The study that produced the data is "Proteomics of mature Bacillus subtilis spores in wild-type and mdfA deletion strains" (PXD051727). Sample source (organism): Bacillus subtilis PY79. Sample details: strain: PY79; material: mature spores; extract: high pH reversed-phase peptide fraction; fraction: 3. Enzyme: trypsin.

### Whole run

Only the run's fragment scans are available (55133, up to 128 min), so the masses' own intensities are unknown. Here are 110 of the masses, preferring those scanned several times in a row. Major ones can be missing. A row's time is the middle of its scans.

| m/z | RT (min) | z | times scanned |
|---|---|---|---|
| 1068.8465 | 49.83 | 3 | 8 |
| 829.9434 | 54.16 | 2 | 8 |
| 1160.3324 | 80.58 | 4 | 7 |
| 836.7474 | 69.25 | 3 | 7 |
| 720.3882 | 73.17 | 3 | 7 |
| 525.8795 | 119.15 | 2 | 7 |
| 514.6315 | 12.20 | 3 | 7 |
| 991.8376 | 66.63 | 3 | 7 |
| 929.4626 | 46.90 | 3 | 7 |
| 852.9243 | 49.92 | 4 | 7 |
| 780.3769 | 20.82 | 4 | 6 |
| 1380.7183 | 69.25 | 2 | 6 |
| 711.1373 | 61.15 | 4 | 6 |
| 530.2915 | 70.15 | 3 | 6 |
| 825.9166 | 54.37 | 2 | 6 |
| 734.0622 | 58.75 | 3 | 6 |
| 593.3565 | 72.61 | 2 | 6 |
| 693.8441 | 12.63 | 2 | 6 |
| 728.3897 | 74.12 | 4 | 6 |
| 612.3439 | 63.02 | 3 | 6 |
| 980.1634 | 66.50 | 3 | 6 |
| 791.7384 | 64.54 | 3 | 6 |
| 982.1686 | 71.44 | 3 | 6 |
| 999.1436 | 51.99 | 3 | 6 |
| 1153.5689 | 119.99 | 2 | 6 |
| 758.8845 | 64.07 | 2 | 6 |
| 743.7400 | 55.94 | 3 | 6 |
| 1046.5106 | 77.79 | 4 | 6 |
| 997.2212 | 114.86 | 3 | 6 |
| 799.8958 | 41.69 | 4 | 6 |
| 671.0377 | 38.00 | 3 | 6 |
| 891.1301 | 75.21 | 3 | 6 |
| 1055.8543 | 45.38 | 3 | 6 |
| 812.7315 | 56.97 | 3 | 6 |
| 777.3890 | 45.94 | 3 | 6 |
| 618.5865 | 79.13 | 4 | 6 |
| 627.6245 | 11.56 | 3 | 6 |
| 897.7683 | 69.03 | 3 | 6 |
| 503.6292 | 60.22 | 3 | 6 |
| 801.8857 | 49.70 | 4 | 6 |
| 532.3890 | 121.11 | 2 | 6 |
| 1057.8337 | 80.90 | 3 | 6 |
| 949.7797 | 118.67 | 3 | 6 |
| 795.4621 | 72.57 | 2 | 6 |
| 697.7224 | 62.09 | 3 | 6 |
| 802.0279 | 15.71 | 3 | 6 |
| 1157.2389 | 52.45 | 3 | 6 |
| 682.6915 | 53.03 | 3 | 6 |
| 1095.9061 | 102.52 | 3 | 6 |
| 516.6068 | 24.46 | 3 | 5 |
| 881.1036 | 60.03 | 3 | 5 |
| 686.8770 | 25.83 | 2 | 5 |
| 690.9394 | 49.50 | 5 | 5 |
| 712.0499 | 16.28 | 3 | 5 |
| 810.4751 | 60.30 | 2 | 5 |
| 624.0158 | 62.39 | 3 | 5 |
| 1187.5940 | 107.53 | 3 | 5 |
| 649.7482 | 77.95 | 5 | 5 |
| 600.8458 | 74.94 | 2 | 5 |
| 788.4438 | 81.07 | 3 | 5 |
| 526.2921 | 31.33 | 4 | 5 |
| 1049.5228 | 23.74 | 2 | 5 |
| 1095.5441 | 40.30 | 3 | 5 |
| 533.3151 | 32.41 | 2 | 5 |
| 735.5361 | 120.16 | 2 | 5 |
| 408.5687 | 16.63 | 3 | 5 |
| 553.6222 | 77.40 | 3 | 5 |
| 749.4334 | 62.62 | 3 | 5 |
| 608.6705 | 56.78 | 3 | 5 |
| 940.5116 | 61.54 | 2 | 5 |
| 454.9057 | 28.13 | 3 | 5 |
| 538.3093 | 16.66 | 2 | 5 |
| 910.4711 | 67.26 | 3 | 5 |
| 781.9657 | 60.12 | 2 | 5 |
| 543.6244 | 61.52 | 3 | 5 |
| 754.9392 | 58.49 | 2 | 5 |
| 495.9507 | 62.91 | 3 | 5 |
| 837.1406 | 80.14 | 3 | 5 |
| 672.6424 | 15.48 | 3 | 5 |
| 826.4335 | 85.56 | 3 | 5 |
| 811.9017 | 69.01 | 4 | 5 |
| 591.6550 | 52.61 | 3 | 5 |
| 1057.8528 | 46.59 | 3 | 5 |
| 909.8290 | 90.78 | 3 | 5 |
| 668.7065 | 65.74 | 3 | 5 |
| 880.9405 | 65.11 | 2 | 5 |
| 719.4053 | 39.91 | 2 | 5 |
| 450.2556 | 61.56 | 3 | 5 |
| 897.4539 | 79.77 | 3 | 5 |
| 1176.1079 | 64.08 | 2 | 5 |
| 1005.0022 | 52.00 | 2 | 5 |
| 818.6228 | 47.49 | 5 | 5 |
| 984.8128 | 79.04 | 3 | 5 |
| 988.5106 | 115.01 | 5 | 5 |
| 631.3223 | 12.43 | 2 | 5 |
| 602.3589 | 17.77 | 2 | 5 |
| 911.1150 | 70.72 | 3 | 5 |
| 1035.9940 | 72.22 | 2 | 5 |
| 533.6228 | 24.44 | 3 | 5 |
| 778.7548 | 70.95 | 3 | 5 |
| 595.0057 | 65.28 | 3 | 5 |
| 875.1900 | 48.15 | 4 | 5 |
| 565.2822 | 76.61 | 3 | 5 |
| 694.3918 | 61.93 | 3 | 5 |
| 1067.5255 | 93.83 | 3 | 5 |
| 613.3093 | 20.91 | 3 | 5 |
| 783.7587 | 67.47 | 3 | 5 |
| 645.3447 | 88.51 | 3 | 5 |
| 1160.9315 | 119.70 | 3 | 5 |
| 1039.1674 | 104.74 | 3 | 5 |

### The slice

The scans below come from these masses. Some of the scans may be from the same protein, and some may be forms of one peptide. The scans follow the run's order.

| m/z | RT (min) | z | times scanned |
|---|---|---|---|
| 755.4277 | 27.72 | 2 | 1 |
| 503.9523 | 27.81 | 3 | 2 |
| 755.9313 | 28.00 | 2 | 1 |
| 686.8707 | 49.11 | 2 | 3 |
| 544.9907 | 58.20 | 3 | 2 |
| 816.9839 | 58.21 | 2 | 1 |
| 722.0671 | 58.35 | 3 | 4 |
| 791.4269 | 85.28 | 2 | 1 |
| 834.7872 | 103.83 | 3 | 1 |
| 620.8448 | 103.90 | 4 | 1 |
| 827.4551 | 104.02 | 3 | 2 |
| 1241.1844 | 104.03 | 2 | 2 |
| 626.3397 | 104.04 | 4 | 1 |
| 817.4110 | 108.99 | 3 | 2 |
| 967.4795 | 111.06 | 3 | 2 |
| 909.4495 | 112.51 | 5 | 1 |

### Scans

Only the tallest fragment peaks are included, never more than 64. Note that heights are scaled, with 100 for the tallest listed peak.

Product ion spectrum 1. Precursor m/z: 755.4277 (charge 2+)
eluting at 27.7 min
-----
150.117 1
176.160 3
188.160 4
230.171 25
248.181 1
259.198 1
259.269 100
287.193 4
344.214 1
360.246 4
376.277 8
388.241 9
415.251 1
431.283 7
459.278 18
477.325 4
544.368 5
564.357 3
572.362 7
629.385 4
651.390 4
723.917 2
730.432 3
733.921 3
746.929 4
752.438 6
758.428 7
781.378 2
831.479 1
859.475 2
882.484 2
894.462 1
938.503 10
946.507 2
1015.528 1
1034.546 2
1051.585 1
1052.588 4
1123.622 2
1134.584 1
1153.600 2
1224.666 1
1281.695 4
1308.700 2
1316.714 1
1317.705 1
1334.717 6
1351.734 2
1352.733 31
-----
Fragment ions: 376.277 -> y1 +K(tmt); 477.325 -> y2 +T; 564.357 -> y3 +S; 651.390 -> y4 +S; 752.438 -> y5 +T; 938.503 -> y7 +GE; 1051.585 -> y8 +I; 287.193 -> b1 +(tmt)-G; 388.241 -> b2 +T; 459.278 -> b3 +A; 572.362 -> b4 +I; 629.385 -> b5 +G; 758.428 -> b6 +E; 859.475 -> b7 +T; 946.507 -> b8 +S; 1134.584 -> b10 +ST; 1015.528 -> b9-H2O; 259.198 -> a1; 360.246 -> a2; 431.283 -> a3; 544.368 -> a4; 730.432 -> a6; 831.479 -> a7; 230.171 -> intact tag
Assignment: (tmt)-GTAIGETSSTK(tmt), 99%
Source protein: Petrobactin-binding protein YclQ (yclQ, P94421)

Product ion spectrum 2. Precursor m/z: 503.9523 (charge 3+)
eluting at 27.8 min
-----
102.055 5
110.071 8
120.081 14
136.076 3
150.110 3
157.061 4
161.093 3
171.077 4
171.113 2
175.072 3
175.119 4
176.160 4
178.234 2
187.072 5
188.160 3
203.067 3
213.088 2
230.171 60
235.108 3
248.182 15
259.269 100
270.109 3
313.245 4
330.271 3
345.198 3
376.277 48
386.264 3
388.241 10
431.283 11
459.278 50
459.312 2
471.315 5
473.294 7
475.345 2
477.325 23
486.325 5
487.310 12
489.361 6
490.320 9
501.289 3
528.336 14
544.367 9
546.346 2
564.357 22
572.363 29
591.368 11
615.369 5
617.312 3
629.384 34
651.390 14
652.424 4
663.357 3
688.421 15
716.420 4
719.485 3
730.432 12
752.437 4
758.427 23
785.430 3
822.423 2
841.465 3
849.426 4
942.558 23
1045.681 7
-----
Same neutral mass as scan 1, in a different charge state and at about the same time. Recurring here: scan 1's b4, b5, b6, y1, y2, y3, y4 and y5.
Fragment ions: 376.277 -> y1 +K(tmt); 477.325 -> y2 +T; 564.357 -> y3 +S; 651.390 -> y4 +S; 752.437 -> y5 +T; 388.241 -> b2 +(tmt)-GT; 459.278 -> b3 +A; 572.363 -> b4 +I; 629.384 -> b5 +G; 758.427 -> b6 +E; 459.312 -> y2-H2O; 546.346 -> y3-H2O; 841.465 -> b7-H2O; 431.283 -> a3; 544.367 -> a4; 730.432 -> a6; 102.055 -> immonium E; 230.171 -> intact tag
Assignment: (tmt)-GTAIGETSSTK(tmt), 90%
Source protein: Petrobactin-binding protein YclQ (yclQ, P94421)

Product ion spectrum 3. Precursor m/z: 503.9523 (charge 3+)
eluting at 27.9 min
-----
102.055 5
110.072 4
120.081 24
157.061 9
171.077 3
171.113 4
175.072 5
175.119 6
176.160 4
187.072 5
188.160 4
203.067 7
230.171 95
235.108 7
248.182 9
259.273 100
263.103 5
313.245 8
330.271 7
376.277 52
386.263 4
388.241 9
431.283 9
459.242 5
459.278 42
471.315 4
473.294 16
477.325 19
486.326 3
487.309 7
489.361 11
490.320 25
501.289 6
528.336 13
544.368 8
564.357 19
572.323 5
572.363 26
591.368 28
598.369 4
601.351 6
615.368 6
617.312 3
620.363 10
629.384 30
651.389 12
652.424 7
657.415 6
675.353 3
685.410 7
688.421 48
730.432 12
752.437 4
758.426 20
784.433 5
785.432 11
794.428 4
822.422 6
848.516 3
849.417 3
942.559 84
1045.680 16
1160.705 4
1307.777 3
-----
Same precursor as scan 2 and at about the same time. Shared peaks include scan 2's b4, b5, b6, y1, y2, y3, y4 and y5.
Fragment ions: 376.277 -> y1 +K(tmt); 477.325 -> y2 +T; 564.357 -> y3 +S; 651.389 -> y4 +S; 752.437 -> y5 +T; 388.241 -> b2 +(tmt)-GT; 459.278 -> b3 +A; 572.363 -> b4 +I; 629.384 -> b5 +G; 758.426 -> b6 +E; 431.283 -> a3; 544.368 -> a4; 730.432 -> a6; 102.055 -> immonium E; 230.171 -> intact tag
Assignment: (tmt)-GTAIGETSSTK(tmt), 90%
Source protein: Petrobactin-binding protein YclQ (yclQ, P94421)

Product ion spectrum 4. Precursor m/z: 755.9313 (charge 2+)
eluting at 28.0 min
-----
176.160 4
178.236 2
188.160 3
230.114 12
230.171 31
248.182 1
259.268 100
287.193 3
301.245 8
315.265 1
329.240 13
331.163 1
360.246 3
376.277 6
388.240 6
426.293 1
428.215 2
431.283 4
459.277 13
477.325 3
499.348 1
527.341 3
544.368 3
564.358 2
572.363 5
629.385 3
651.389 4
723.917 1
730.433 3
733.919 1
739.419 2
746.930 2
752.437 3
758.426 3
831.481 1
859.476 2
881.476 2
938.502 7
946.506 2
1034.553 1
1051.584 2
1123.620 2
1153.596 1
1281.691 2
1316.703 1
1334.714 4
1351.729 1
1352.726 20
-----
Fragment ions: 376.277 -> y1 +K(tmt); 477.325 -> y2 +T; 564.358 -> y3 +S; 651.389 -> y4 +S; 752.437 -> y5 +T; 881.476 -> y6 +E; 938.502 -> y7 +G; 1051.584 -> y8 +I; 287.193 -> b1 +(tmt)-G; 388.240 -> b2 +T; 459.277 -> b3 +A; 572.363 -> b4 +I; 629.385 -> b5 +G; 758.426 -> b6 +E; 859.476 -> b7 +T; 946.506 -> b8 +S; 1034.553 -> y8-NH3; 360.246 -> a2; 431.283 -> a3; 544.368 -> a4; 730.433 -> a6; 831.481 -> a7; 230.171 -> intact tag
Assignment: (tmt)-GTAIGETSSTK(tmt) picked at isotope +1, 99%
Source protein: Petrobactin-binding protein YclQ (yclQ, P94421)

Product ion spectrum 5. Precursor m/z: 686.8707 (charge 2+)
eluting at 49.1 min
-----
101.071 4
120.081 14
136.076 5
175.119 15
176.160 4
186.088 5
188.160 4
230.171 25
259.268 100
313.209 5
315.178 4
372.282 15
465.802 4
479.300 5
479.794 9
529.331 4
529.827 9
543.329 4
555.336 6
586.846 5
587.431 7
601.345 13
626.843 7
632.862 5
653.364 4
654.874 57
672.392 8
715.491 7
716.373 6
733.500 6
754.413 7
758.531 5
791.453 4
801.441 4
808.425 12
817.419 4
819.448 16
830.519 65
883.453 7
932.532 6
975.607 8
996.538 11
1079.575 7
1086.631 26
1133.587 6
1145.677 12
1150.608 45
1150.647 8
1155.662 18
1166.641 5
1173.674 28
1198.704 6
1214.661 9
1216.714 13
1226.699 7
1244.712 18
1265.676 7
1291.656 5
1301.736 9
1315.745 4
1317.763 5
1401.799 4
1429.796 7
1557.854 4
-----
Fragment ions: 175.119 -> y1 +R; 653.364 -> y5; 754.413 -> y6 +T; 883.453 -> b5; 996.538 -> b6 +I; 555.336 -> b3-CH4SO; 819.448 -> b5-CH4SO; 932.532 -> b6-CH4SO; 1079.575 -> b7-H2O; 654.874 -> precursor-CH4SO 2+; 136.076 -> immonium Y; 230.171 -> intact tag
Assignment: (tmt)-M(ox)IETYITTR, 90%
Source protein: Probable GTP-binding protein EngB (engB, P38424)

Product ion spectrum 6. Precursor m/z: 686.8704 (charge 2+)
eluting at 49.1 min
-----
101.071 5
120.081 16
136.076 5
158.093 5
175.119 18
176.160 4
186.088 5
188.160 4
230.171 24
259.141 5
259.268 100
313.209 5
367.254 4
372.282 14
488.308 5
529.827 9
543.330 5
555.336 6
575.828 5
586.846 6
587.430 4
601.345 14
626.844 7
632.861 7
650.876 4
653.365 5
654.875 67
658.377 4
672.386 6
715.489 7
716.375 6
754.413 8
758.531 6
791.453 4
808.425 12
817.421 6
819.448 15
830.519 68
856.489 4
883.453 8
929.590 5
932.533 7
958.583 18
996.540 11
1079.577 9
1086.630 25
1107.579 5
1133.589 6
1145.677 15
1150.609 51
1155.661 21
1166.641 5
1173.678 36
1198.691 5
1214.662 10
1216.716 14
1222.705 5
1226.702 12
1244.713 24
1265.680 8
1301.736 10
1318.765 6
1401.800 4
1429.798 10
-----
Same precursor as scan 5 and at about the same time. Recurring here: scan 5's b5, b6, y1, y5 and y6.
Fragment ions: 175.119 -> y1 +R; 653.365 -> y5; 754.413 -> y6 +T; 883.453 -> b5; 996.540 -> b6 +I; 158.093 -> y1-NH3; 259.141 -> y2-NH3; 555.336 -> b3-CH4SO; 819.448 -> b5-CH4SO; 932.533 -> b6-CH4SO; 1079.577 -> b7-H2O; 654.875 -> precursor-CH4SO 2+; 136.076 -> immonium Y; 230.171 -> intact tag
Assignment: (tmt)-M(ox)IETYITTR, 90%
Source protein: Probable GTP-binding protein EngB (engB, P38424)

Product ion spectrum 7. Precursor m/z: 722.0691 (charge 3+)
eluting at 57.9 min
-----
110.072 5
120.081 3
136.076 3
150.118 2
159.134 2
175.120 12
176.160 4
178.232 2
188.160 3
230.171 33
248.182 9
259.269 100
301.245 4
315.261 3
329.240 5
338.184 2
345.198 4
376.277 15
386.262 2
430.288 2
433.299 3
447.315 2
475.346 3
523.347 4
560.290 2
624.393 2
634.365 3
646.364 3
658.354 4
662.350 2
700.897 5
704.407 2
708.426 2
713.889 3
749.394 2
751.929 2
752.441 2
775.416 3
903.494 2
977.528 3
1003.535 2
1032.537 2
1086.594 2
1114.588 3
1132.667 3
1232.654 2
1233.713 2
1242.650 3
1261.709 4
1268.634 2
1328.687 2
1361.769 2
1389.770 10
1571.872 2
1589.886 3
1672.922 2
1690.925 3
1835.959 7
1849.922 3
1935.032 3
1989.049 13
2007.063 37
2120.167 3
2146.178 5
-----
Fragment ions: 175.120 -> y1 +R; 662.350 -> y6; 903.494 -> y8 +QL; 1032.537 -> y9 +E; 1835.959 -> y14; 329.240 -> b1 +(tmt)-V; 430.288 -> b2 +T; 646.364 -> b4 +SE; 1132.667 -> b6 +EK(tmt); 1261.709 -> b7 +E; 1389.770 -> b8 +Q; 751.929 -> b9 2+ +L; 1589.886 -> b10 +S; 1690.925 -> b11 +T; 1571.872 -> b10-H2O; 1672.922 -> b11-H2O; 301.245 -> a1; 1233.713 -> a7; 1361.769 -> a8; 230.171 -> intact tag
Assignment: (tmt)-VTSEEK(tmt)EQLSTAIDR, 99%
Source protein: Protein mistic (mstX, Q5BU39)

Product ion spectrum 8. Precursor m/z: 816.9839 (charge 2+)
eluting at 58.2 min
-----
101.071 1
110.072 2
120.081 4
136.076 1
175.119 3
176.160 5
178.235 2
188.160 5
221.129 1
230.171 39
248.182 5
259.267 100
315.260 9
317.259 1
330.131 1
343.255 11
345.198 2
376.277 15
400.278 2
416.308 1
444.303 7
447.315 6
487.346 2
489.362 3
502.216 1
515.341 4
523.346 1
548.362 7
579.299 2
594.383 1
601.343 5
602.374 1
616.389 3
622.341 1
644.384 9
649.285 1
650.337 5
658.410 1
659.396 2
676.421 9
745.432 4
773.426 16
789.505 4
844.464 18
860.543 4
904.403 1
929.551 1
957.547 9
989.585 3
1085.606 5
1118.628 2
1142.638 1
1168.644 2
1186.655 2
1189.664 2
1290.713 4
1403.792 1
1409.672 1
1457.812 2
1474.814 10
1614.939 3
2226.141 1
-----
Fragment ions: 376.277 -> y1 +K(tmt); 447.315 -> y2 +A; 548.362 -> y3 +T; 676.421 -> y4 +Q; 789.505 -> y5 +I; 860.543 -> y6 +A; 989.585 -> y7 +E; 1118.628 -> y8 +E; 1189.664 -> y9 +A; 1290.713 -> y10 +T; 343.255 -> b1 +(tmt)-L; 444.303 -> b2 +T; 515.341 -> b3 +A; 644.384 -> b4 +E; 773.426 -> b5 +E; 844.464 -> b6 +A; 957.547 -> b7 +I; 1085.606 -> b8 +Q; 1186.655 -> b9 +T; 658.410 -> y4-H2O; 659.396 -> y4-NH3; 1168.644 -> b9-H2O; 315.260 -> a1; 416.308 -> a2; 487.346 -> a3; 616.389 -> a4; 745.432 -> a5; 929.551 -> a7; 330.131 -> internal AEE; 101.071 -> immonium Q; 230.171 -> intact tag
Assignment: (tmt)-LTAEEAIQTAK(tmt), 99%
Source protein: Inosose isomerase (iolI, P42419)

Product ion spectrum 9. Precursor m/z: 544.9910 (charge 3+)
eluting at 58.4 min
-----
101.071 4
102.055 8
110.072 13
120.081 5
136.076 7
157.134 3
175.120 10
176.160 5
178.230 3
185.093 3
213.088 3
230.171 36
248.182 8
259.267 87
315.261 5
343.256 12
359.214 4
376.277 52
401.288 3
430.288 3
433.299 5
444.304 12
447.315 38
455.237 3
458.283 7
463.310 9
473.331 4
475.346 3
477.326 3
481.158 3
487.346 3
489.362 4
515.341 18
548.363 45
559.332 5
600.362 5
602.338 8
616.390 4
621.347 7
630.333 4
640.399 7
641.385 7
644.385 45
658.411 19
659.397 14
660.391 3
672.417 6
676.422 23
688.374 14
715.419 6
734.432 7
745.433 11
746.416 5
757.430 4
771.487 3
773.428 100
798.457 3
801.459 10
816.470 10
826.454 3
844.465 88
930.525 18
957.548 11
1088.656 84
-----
Same neutral mass as scan 8, in a different charge state and at about the same time. Recurring here: that scan's b4, b5, b6, b7, y1, y2, y3 and y4.
Fragment ions: 376.277 -> y1 +K(tmt); 447.315 -> y2 +A; 548.363 -> y3 +T; 676.422 -> y4 +Q; 343.256 -> b1 +(tmt)-L; 444.304 -> b2 +T; 515.341 -> b3 +A; 644.385 -> b4 +E; 773.428 -> b5 +E; 844.465 -> b6 +A; 957.548 -> b7 +I; 430.288 -> y2-NH3; 658.411 -> y4-H2O; 659.397 -> y4-NH3; 826.454 -> b6-H2O; 315.261 -> a1; 487.346 -> a3; 616.390 -> a4; 745.433 -> a5; 816.470 -> a6; 101.071 -> immonium Q; 102.055 -> immonium E; 230.171 -> intact tag
Assignment: (tmt)-LTAEEAIQTAK(tmt), 99%
Source protein: Inosose isomerase (iolI, P42419)

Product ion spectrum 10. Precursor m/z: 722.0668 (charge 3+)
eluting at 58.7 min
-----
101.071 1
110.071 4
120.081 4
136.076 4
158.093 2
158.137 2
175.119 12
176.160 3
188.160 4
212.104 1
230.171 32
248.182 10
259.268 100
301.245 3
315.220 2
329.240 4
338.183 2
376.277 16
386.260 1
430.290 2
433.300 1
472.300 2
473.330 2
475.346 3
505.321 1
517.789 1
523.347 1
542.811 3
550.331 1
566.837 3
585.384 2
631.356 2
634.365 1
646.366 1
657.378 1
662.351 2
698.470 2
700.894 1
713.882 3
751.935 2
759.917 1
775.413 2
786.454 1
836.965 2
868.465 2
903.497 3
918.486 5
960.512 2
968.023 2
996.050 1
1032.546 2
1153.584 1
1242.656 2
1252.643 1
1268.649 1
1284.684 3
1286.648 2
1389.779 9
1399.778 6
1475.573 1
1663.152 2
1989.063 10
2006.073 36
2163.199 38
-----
Same precursor as scan 7. Recurring here: that scan's b2, b4, b8, b9 2+, y1, y6, y8 and y9.
Fragment ions: 175.119 -> y1 +R; 662.351 -> y6; 903.497 -> y8 +QL; 1032.546 -> y9 +E; 759.917 -> y11 2+ +EK(tmt); 918.486 -> y14 2+ +TSE; 329.240 -> b1 +(tmt)-V; 430.290 -> b2 +T; 646.366 -> b4 +SE; 775.413 -> b5 +E; 566.837 -> b6 2+ +K(tmt); 631.356 -> b7 2+ +E; 1389.779 -> b8 +Q; 751.935 -> b9 2+ +L; 158.093 -> y1-NH3; 786.454 -> b10-H2O 2+; 836.965 -> b11-H2O 2+; 301.245 -> a1; 101.071 -> immonium Q; 230.171 -> intact tag
Assignment: (tmt)-VTSEEK(tmt)EQLSTAIDR, 99%
Source protein: Protein mistic (mstX, Q5BU39)

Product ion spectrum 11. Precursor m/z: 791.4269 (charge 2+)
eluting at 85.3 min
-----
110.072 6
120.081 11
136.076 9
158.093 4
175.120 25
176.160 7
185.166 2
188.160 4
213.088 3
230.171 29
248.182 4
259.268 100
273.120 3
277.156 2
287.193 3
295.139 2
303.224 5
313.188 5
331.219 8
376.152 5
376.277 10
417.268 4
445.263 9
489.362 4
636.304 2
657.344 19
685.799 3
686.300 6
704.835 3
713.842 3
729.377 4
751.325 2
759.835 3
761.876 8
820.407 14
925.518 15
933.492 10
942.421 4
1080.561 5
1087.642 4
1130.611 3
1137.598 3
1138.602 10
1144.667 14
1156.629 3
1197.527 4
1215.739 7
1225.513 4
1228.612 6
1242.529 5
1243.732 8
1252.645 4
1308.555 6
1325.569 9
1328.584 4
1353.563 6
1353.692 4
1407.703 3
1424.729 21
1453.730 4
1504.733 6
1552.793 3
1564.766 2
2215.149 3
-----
Fragment ions: 175.120 -> y1 +R; 925.518 -> y7; 1137.598 -> y9 +PD; 331.219 -> b1 +(tmt)-T; 445.263 -> b2 +N; 657.344 -> b4 +PD; 820.407 -> b5 +Y; 933.492 -> b6 +L; 1080.561 -> b7 +F; 158.093 -> y1-NH3; 273.120 -> y2-NH3; 303.224 -> a1; 417.268 -> a2; 376.152 -> internal PDY; 636.304 -> internal PDYLF; 120.081 -> immonium F; 136.076 -> immonium Y; 230.171 -> intact tag
Assignment: (tmt)-TNPDYLFVIDR, 99%
Source protein: Petrobactin-binding protein YclQ (yclQ, P94421)

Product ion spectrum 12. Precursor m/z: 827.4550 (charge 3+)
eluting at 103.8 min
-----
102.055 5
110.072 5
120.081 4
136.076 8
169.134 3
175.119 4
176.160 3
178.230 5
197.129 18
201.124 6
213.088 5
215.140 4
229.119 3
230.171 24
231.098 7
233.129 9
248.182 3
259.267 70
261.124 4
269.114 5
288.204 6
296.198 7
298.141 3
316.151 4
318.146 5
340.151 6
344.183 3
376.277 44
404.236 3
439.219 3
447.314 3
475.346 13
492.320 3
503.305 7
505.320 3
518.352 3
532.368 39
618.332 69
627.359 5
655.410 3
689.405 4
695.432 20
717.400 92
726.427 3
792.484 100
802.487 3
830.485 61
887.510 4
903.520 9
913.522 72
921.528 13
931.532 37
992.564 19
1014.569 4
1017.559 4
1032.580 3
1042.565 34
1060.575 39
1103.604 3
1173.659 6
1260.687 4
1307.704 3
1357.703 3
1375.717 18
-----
Fragment ions: 376.277 -> y1 +K(tmt); 475.346 -> y2 +V; 532.368 -> y3 +G; 695.432 -> y4 +Y; 792.484 -> y5 +P; 921.528 -> y6 +E; 992.564 -> y7 +A; 1307.704 -> y10 +SDI; 404.236 -> b2 +(tmt)-SS; 503.305 -> b3 +V; 618.332 -> b4 +D; 717.400 -> b5 +V; 830.485 -> b6 +L; 931.532 -> b7 +T; 1060.575 -> b8 +E; 1173.659 -> b9 +L; 1260.687 -> b10 +S; 1375.717 -> b11 +D; 903.520 -> y6-H2O; 913.522 -> b7-H2O; 1042.565 -> b8-H2O; 1357.703 -> b11-H2O; 689.405 -> a5; 802.487 -> a6; 1032.580 -> a8; 197.129 -> internal LT-H2O; 201.124 -> internal LS; 213.088 -> internal TE-H2O; 215.140 -> internal LT; 229.119 -> internal DI; 231.098 -> internal TE; 233.129 -> internal PY-CO; 261.124 -> internal PY; 298.141 -> internal AEP; 316.151 -> internal LSD; 318.146 -> internal PYG; 344.183 -> internal LTE; 102.055 -> immonium E; 136.076 -> immonium Y; 230.171 -> intact tag
Assignment: (tmt)-SSVDVLTELSDIAEPYGVK(tmt), 99%
Source protein: Inosose isomerase (iolI, P42419)

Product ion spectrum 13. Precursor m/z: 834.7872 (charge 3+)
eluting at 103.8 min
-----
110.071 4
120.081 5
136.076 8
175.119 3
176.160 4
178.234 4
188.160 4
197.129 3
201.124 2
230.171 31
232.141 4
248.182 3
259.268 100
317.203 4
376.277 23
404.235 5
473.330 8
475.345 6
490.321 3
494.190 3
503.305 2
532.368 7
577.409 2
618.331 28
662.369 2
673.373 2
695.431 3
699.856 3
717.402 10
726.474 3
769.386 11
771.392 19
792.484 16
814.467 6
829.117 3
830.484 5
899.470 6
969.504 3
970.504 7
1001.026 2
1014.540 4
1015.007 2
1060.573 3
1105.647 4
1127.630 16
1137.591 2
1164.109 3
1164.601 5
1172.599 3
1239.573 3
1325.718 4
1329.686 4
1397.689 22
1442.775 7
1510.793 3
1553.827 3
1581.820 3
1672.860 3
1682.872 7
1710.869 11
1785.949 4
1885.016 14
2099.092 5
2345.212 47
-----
Compared with scan 12, this peptide measures about 22.00 Da heavier. Recurring here: that scan's b5, b6, b8, y1, y2, y3, y4 and y5. Shifted by that mass: that scan's b11 to 1397.689, y10 to 1329.686.
Fragment ions: 376.277 -> y1 +K(tmt); 475.345 -> y2 +V; 532.368 -> y3 +G; 695.431 -> y4 +Y; 792.484 -> y5 +P; 1105.647 -> y8 +IAE; 1329.686 -> y10 +SD(na); 1442.775 -> y11 +L; 1672.860 -> y13 +TE; 1785.949 -> y14 +L; 1885.016 -> y15 +V; 317.203 -> b1 +(tmt)-S; 404.235 -> b2 +S; 503.305 -> b3 +V; 618.331 -> b4 +D; 717.402 -> b5 +V; 830.484 -> b6 +L; 1060.573 -> b8 +TE; 1397.689 -> b11 +LSD(na); 1510.793 -> b12 +I; 1581.820 -> b13 +A; 1710.869 -> b14 +E; 1553.827 -> a13; 1682.872 -> a14; 829.117 -> precursor-NH3 3+; 136.076 -> immonium Y; 230.171 -> intact tag
Assignment: (tmt)-SSVDVLTELSDIAEPYGVK(tmt) + a sodium ion in place of a proton (+21.982 Da) (site open), 90%
Source protein: Inosose isomerase (iolI, P42419)

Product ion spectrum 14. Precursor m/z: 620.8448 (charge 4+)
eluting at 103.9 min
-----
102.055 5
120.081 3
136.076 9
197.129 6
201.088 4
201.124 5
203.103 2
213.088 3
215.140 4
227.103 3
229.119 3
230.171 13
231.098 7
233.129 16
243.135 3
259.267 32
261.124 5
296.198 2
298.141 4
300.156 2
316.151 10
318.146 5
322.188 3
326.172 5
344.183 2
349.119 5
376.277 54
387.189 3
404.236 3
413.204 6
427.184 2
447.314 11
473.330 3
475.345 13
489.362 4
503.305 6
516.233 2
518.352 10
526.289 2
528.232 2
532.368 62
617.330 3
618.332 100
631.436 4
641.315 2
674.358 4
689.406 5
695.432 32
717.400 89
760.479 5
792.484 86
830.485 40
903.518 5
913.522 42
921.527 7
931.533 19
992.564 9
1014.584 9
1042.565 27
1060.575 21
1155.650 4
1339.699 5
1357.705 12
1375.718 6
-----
Same neutral mass as scan 12, at another charge and at about the same time. Recurring here: that scan's b11, y1, y2, y3, y4, y5, y6 and y7.
Fragment ions: 376.277 -> y1 +K(tmt); 475.345 -> y2 +V; 532.368 -> y3 +G; 695.432 -> y4 +Y; 792.484 -> y5 +P; 921.527 -> y6 +E; 992.564 -> y7 +A; 404.236 -> b2 +(tmt)-SS; 503.305 -> b3 +V; 618.332 -> b4 +D; 717.400 -> b5 +V; 830.485 -> b6 +L; 931.533 -> b7 +T; 1060.575 -> b8 +E; 1375.718 -> b11 +LSD; 903.518 -> y6-H2O; 913.522 -> b7-H2O; 1042.565 -> b8-H2O; 1155.650 -> b9-H2O; 1357.705 -> b11-H2O; 689.406 -> a5; 197.129 -> internal LT-H2O; 201.088 -> internal AE; 201.124 -> internal LS; 203.103 -> internal TE-CO; 213.088 -> internal TE-H2O; 215.140 -> internal LT; 227.103 -> internal EP; 229.119 -> internal DI; 231.098 -> internal TE; 233.129 -> internal PY-CO; 243.135 -> internal EL; 261.124 -> internal PY; 298.141 -> internal AEP; 300.156 -> internal DIA; 316.151 -> internal LSD; 318.146 -> internal PYG; 326.172 -> internal LTE-H2O; 344.183 -> internal LTE; 387.189 -> internal SDIA; 102.055 -> immonium E; 136.076 -> immonium Y; 230.171 -> intact tag
Assignment: (tmt)-SSVDVLTELSDIAEPYGVK(tmt), 99%
Source protein: Inosose isomerase (iolI, P42419)

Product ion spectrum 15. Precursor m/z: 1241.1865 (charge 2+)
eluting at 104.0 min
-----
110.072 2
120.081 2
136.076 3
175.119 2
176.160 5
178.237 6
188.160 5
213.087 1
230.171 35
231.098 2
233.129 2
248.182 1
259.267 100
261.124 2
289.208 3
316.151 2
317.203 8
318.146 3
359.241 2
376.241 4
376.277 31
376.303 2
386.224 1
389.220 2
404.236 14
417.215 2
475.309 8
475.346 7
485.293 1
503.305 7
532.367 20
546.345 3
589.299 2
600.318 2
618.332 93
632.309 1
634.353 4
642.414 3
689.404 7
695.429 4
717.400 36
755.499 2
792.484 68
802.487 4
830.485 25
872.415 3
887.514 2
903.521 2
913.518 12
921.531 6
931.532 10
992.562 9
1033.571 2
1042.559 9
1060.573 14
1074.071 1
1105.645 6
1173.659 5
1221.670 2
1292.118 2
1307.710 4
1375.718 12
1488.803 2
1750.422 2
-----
Fragment ions: 376.277 -> y1 +K(tmt); 475.346 -> y2 +V; 532.367 -> y3 +G; 695.429 -> y4 +Y; 792.484 -> y5 +P; 921.531 -> y6 +E; 992.562 -> y7 +A; 1105.645 -> y8 +I; 1307.710 -> y10 +SD; 317.203 -> b1 +(tmt)-S; 404.236 -> b2 +S; 503.305 -> b3 +V; 618.332 -> b4 +D; 717.400 -> b5 +V; 830.485 -> b6 +L; 931.532 -> b7 +T; 1060.573 -> b8 +E; 1173.659 -> b9 +L; 1375.718 -> b11 +SD; 1488.803 -> b12 +I; 903.521 -> y6-H2O; 1074.071 -> y18-NH3 2+; 386.224 -> b2-H2O; 485.293 -> b3-H2O; 600.318 -> b4-H2O; 913.518 -> b7-H2O; 1042.559 -> b8-H2O; 289.208 -> a1; 376.241 -> a2; 475.309 -> a3; 689.404 -> a5; 802.487 -> a6; 213.087 -> internal TE-H2O; 231.098 -> internal TE; 233.129 -> internal PY-CO; 261.124 -> internal PY; 316.151 -> internal LSD; 318.146 -> internal PYG; 417.215 -> internal PYGV; 136.076 -> immonium Y; 230.171 -> intact tag
Assignment: (tmt)-SSVDVLTELSDIAEPYGVK(tmt) picked at isotope +1, 99%
Source protein: Inosose isomerase (iolI, P42419)

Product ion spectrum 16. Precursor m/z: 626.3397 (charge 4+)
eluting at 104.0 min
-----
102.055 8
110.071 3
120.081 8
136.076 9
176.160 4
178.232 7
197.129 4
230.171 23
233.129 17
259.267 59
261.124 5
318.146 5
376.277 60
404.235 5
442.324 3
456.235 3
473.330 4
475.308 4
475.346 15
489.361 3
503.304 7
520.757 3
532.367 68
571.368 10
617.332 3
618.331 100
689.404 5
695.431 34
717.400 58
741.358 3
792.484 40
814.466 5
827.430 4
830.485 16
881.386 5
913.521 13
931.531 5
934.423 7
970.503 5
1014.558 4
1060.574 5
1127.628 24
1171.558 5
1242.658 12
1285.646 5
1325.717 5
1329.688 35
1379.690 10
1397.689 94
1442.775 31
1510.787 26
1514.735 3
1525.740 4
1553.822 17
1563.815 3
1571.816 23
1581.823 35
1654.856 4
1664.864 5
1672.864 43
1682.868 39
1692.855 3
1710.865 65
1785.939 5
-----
Same neutral mass as scan 13, in a different charge state and at about the same time. Shared peaks include scan 13's y2, y3, y4, y5, y10, y11, y13 and y14.
Fragment ions: 376.277 -> y1 +K(tmt); 475.346 -> y2 +V; 532.367 -> y3 +G; 695.431 -> y4 +Y; 792.484 -> y5 +P; 1242.658 -> y9; 1329.688 -> y10 +S; 1442.775 -> y11 +L; 1571.816 -> y12 +E; 1672.864 -> y13 +T; 1785.939 -> y14 +L; 404.235 -> b2 +(tmt)-SS; 503.304 -> b3 +V; 618.331 -> b4 +D; 717.400 -> b5 +V; 830.485 -> b6 +L; 931.531 -> b7 +T; 1060.574 -> b8 +E; 1397.689 -> b11 +LSD(na); 1510.787 -> b12 +I; 1581.823 -> b13 +A; 1710.865 -> b14 +E; 1654.856 -> y13-H2O; 913.521 -> b7-H2O; 1379.690 -> b11-H2O; 1563.815 -> b13-H2O; 1692.855 -> b14-H2O; 475.308 -> a3; 689.404 -> a5; 1553.822 -> a13; 1682.868 -> a14; 233.129 -> internal PY-CO; 261.124 -> internal PY; 318.146 -> internal PYG; 102.055 -> immonium E; 136.076 -> immonium Y; 230.171 -> intact tag
Assignment: (tmt)-SSVDVLTELSDIAEPYGVK(tmt) and a sodium ion in place of a proton (+21.982 Da), position not fixed by the fragments, 90%
Source protein: Inosose isomerase (iolI, P42419)

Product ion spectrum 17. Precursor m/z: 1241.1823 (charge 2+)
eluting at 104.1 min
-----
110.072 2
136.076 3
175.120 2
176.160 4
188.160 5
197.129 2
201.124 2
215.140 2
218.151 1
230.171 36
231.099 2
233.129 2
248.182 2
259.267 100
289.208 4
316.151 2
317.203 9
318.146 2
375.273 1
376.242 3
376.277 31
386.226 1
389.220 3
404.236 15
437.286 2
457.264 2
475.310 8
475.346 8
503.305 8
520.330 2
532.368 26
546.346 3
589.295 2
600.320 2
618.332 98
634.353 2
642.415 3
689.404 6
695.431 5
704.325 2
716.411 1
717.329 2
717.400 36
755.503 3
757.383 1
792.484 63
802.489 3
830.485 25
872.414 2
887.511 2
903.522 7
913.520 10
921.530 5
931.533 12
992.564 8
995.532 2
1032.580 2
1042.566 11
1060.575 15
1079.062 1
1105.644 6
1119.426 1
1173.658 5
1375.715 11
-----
Fragment ions: 376.277 -> y1 +K(tmt); 475.346 -> y2 +V; 532.368 -> y3 +G; 695.431 -> y4 +Y; 792.484 -> y5 +P; 921.530 -> y6 +E; 992.564 -> y7 +A; 1105.644 -> y8 +I; 317.203 -> b1 +(tmt)-S; 404.236 -> b2 +S; 503.305 -> b3 +V; 618.332 -> b4 +D; 717.400 -> b5 +V; 830.485 -> b6 +L; 931.533 -> b7 +T; 1060.575 -> b8 +E; 1173.658 -> b9 +L; 1375.715 -> b11 +SD; 903.522 -> y6-H2O; 386.226 -> b2-H2O; 600.320 -> b4-H2O; 913.520 -> b7-H2O; 1042.566 -> b8-H2O; 289.208 -> a1; 376.242 -> a2; 475.310 -> a3; 689.404 -> a5; 802.489 -> a6; 1032.580 -> a8; 197.129 -> internal LT-H2O; 201.124 -> internal LS; 215.140 -> internal LT; 231.099 -> internal TE; 316.151 -> internal LSD; 318.146 -> internal PYG; 457.264 -> internal LTEL; 136.076 -> immonium Y; 230.171 -> intact tag
Assignment: (tmt)-SSVDVLTELSDIAEPYGVK(tmt) picked at isotope +1, 99%
Source protein: Inosose isomerase (iolI, P42419)

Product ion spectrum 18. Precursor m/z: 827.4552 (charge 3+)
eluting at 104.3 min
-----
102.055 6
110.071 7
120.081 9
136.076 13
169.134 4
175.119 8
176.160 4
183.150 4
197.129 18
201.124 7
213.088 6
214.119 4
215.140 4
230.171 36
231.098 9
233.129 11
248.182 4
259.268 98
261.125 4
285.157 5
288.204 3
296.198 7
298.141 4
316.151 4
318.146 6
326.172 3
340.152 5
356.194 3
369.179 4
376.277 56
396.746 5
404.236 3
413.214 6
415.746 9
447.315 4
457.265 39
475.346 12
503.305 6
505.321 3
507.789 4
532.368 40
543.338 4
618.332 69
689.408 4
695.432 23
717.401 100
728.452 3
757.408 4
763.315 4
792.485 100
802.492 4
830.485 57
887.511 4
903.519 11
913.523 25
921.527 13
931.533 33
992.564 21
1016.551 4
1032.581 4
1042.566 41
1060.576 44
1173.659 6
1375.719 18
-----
The same precursor as scan 12. The peaks in common include that scan's b11, y1, y2, y3, y4, y5, y6 and y7.
Fragment ions: 376.277 -> y1 +K(tmt); 475.346 -> y2 +V; 532.368 -> y3 +G; 695.432 -> y4 +Y; 792.485 -> y5 +P; 396.746 -> y5 2+; 921.527 -> y6 +E; 992.564 -> y7 +A; 404.236 -> b2 +(tmt)-SS; 503.305 -> b3 +V; 618.332 -> b4 +D; 717.401 -> b5 +V; 830.485 -> b6 +L; 931.533 -> b7 +T; 1060.576 -> b8 +E; 1173.659 -> b9 +L; 1375.719 -> b11 +SD; 903.519 -> y6-H2O; 913.523 -> b7-H2O; 1042.566 -> b8-H2O; 689.408 -> a5; 802.492 -> a6; 1032.581 -> a8; 197.129 -> internal LT-H2O; 201.124 -> internal LS; 213.088 -> internal TE-H2O; 215.140 -> internal LT; 231.098 -> internal TE; 233.129 -> internal PY-CO; 261.125 -> internal PY; 298.141 -> internal AEP; 316.151 -> internal LSD; 318.146 -> internal PYG; 457.265 -> internal LTEL; 102.055 -> immonium E; 136.076 -> immonium Y; 230.171 -> intact tag
Assignment: (tmt)-SSVDVLTELSDIAEPYGVK(tmt), 99%
Source protein: Inosose isomerase (iolI, P42419)

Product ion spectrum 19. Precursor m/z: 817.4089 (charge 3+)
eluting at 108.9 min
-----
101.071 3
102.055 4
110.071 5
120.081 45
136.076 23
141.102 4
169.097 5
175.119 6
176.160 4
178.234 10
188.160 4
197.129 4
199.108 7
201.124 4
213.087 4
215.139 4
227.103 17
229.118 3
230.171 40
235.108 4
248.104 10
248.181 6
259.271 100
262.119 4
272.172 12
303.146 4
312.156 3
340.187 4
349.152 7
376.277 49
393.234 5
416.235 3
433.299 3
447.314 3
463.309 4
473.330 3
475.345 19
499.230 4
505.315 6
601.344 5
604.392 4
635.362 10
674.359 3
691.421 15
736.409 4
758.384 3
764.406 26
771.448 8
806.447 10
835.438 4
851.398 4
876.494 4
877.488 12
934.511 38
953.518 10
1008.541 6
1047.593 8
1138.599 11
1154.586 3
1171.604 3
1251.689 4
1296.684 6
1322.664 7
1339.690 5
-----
Fragment ions: nothing assigned
Assignment: unknown

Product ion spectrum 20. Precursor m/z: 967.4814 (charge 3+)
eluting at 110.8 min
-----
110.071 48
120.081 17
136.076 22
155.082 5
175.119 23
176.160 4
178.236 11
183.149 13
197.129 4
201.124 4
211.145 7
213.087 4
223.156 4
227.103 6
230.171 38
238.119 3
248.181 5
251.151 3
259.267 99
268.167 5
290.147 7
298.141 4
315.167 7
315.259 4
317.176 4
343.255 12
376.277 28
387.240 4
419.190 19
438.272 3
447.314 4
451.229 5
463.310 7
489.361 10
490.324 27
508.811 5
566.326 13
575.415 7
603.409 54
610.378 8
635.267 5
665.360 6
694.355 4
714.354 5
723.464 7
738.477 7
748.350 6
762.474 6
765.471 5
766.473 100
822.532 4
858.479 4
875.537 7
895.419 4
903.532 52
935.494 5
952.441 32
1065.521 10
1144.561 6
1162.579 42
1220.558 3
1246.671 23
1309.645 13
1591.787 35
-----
Fragment ions: 175.119 -> y1 +R; 290.147 -> y2 +D; 419.190 -> y3 +E; 635.267 -> y5 +TD; 748.350 -> y6 +L; 895.419 -> y7 +F; 952.441 -> y8 +G; 1065.521 -> y9 +I; 1162.579 -> y10 +P; 1309.645 -> y11 +F; 343.255 -> b1 +(tmt)-I; 490.324 -> b2 +F; 603.409 -> b3 +I; 766.473 -> b4 +Y; 903.532 -> b5 +H; 508.811 -> b6 2+ +I; 566.326 -> b7 2+ +D; 1246.671 -> b8 +D; 1591.787 -> b11 +TED; 1144.561 -> y10-H2O; 665.360 -> b9-H2O 2+; 315.259 -> a1; 575.415 -> a3; 738.477 -> a4; 875.537 -> a5; 183.149 -> internal PI-CO; 211.145 -> internal PI; 223.156 -> internal HI-CO; 251.151 -> internal HI; 268.167 -> internal PIG; 110.071 -> immonium H; 120.081 -> immonium F; 136.076 -> immonium Y; 230.171 -> intact tag
Assignment: (tmt)-IFIYHIDDTEDFPIGFLTDEDR, 99%
Source protein: Inosose isomerase (iolI, P42419)

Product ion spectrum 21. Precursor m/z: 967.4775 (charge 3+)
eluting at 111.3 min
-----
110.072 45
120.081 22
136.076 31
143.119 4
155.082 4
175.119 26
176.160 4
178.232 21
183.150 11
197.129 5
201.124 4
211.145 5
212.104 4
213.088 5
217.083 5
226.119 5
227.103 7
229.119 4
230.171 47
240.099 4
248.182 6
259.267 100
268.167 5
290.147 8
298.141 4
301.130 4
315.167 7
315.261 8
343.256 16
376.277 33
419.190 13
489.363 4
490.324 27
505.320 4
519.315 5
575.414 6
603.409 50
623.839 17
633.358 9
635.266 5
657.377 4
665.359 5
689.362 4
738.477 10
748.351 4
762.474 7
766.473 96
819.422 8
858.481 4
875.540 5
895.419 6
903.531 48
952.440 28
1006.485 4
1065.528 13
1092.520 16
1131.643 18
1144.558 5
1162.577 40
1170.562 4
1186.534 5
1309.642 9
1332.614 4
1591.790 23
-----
Same precursor as scan 20. The peaks in common include that scan's y3, y5, y6, y7, y8, y9, y10 and y11.
Fragment ions: 175.119 -> y1 +R; 290.147 -> y2 +D; 419.190 -> y3 +E; 635.266 -> y5 +TD; 748.351 -> y6 +L; 895.419 -> y7 +F; 952.440 -> y8 +G; 1065.528 -> y9 +I; 1162.577 -> y10 +P; 1309.642 -> y11 +F; 343.256 -> b1 +(tmt)-I; 490.324 -> b2 +F; 603.409 -> b3 +I; 766.473 -> b4 +Y; 903.531 -> b5 +H; 1131.643 -> b7 +ID; 623.839 -> b8 2+ +D; 1591.790 -> b11 +TED; 1144.558 -> y10-H2O; 665.359 -> b9-H2O 2+; 315.261 -> a1; 575.414 -> a3; 738.477 -> a4; 875.540 -> a5; 183.150 -> internal PI-CO; 201.124 -> internal ID-CO; 211.145 -> internal PI; 217.083 -> internal DT; 229.119 -> internal ID; 268.167 -> internal PIG; 301.130 -> internal YH; 110.072 -> immonium H; 120.081 -> immonium F; 136.076 -> immonium Y; 230.171 -> intact tag
Assignment: (tmt)-IFIYHIDDTEDFPIGFLTDEDR, 99%
Source protein: Inosose isomerase (iolI, P42419)

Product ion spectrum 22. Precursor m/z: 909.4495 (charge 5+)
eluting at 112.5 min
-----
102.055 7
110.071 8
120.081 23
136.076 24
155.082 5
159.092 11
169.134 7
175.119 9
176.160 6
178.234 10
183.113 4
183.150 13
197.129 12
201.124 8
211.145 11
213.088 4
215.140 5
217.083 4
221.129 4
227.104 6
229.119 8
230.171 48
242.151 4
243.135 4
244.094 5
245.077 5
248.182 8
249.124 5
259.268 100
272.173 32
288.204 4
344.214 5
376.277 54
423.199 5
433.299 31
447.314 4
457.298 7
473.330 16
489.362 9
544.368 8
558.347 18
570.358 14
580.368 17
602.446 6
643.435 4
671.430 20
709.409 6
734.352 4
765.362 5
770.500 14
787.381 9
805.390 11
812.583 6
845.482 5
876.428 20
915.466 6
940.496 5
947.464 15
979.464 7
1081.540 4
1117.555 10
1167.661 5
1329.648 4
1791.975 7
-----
Fragment ions: 376.277 -> y1 +K(tmt); 433.299 -> y2 +G; 570.358 -> y3 +H; 947.464 -> b5; 1117.555 -> b7 +AV; 102.055 -> immonium E; 110.071 -> immonium H; 120.081 -> immonium F; 136.076 -> immonium Y; 230.171 -> intact tag
Assignment: (tmt)-M(ox)LFYM(ox)AVRYEGDDGYPDLELNDK(tmt)TGNGSAPYHGK(tmt), 60%
Source protein: Extracellular ribonuclease (bsn, O32150), if the peptide is right

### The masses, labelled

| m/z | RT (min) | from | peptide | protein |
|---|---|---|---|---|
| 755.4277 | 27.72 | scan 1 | (tmt)-GTAIGETSSTK(tmt) | yclQ |
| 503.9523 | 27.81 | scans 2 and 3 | (tmt)-GTAIGETSSTK(tmt) | yclQ |
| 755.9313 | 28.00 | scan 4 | (tmt)-GTAIGETSSTK(tmt) picked at isotope +1 | yclQ |
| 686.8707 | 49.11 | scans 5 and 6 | (tmt)-M(ox)IETYITTR | engB |
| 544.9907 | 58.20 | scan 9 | (tmt)-LTAEEAIQTAK(tmt) | iolI |
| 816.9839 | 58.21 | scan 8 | (tmt)-LTAEEAIQTAK(tmt) | iolI |
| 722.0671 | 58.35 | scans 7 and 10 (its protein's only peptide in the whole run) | (tmt)-VTSEEK(tmt)EQLSTAIDR | mstX (rests on one peptide) |
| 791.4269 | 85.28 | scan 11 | (tmt)-TNPDYLFVIDR | yclQ |
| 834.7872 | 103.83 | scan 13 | (tmt)-SSVDVLTELSDIAEPYGVK(tmt) and a sodium ion in place of a proton (+21.982 Da), position not fixed by the fragments | iolI |
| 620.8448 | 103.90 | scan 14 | (tmt)-SSVDVLTELSDIAEPYGVK(tmt) | iolI |
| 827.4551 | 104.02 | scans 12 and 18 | (tmt)-SSVDVLTELSDIAEPYGVK(tmt) | iolI |
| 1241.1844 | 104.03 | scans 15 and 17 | (tmt)-SSVDVLTELSDIAEPYGVK(tmt) picked at isotope +1 | iolI |
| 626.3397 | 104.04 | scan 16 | (tmt)-SSVDVLTELSDIAEPYGVK(tmt) with a sodium ion in place of a proton (+21.982 Da) (unlocalised) | iolI |
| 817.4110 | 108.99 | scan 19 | unknown | - |
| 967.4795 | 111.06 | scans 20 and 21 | (tmt)-IFIYHIDDTEDFPIGFLTDEDR | iolI |
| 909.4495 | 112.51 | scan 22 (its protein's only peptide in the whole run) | (tmt)-M(ox)LFYM(ox)AVRYEGDDGYPDLELNDK(tmt)TGNGSAPYHGK(tmt) (uncertain) | bsn, if the peptide is right (rests on one peptide) |

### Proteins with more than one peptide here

- Scans 1, 2, 3, 4 and 11: 2 peptides of Petrobactin-binding protein YclQ (yclQ, P94421). These scans cover residues 246-267 of its 317 residues.
- Scans 8, 9, 12, 13, 14, 15, 16, 17, 18, 20 and 21: 3 peptides of Inosose isomerase (iolI, P42419). These scans cover residues 120-138, 196-217 and 255-265 of its 278 residues.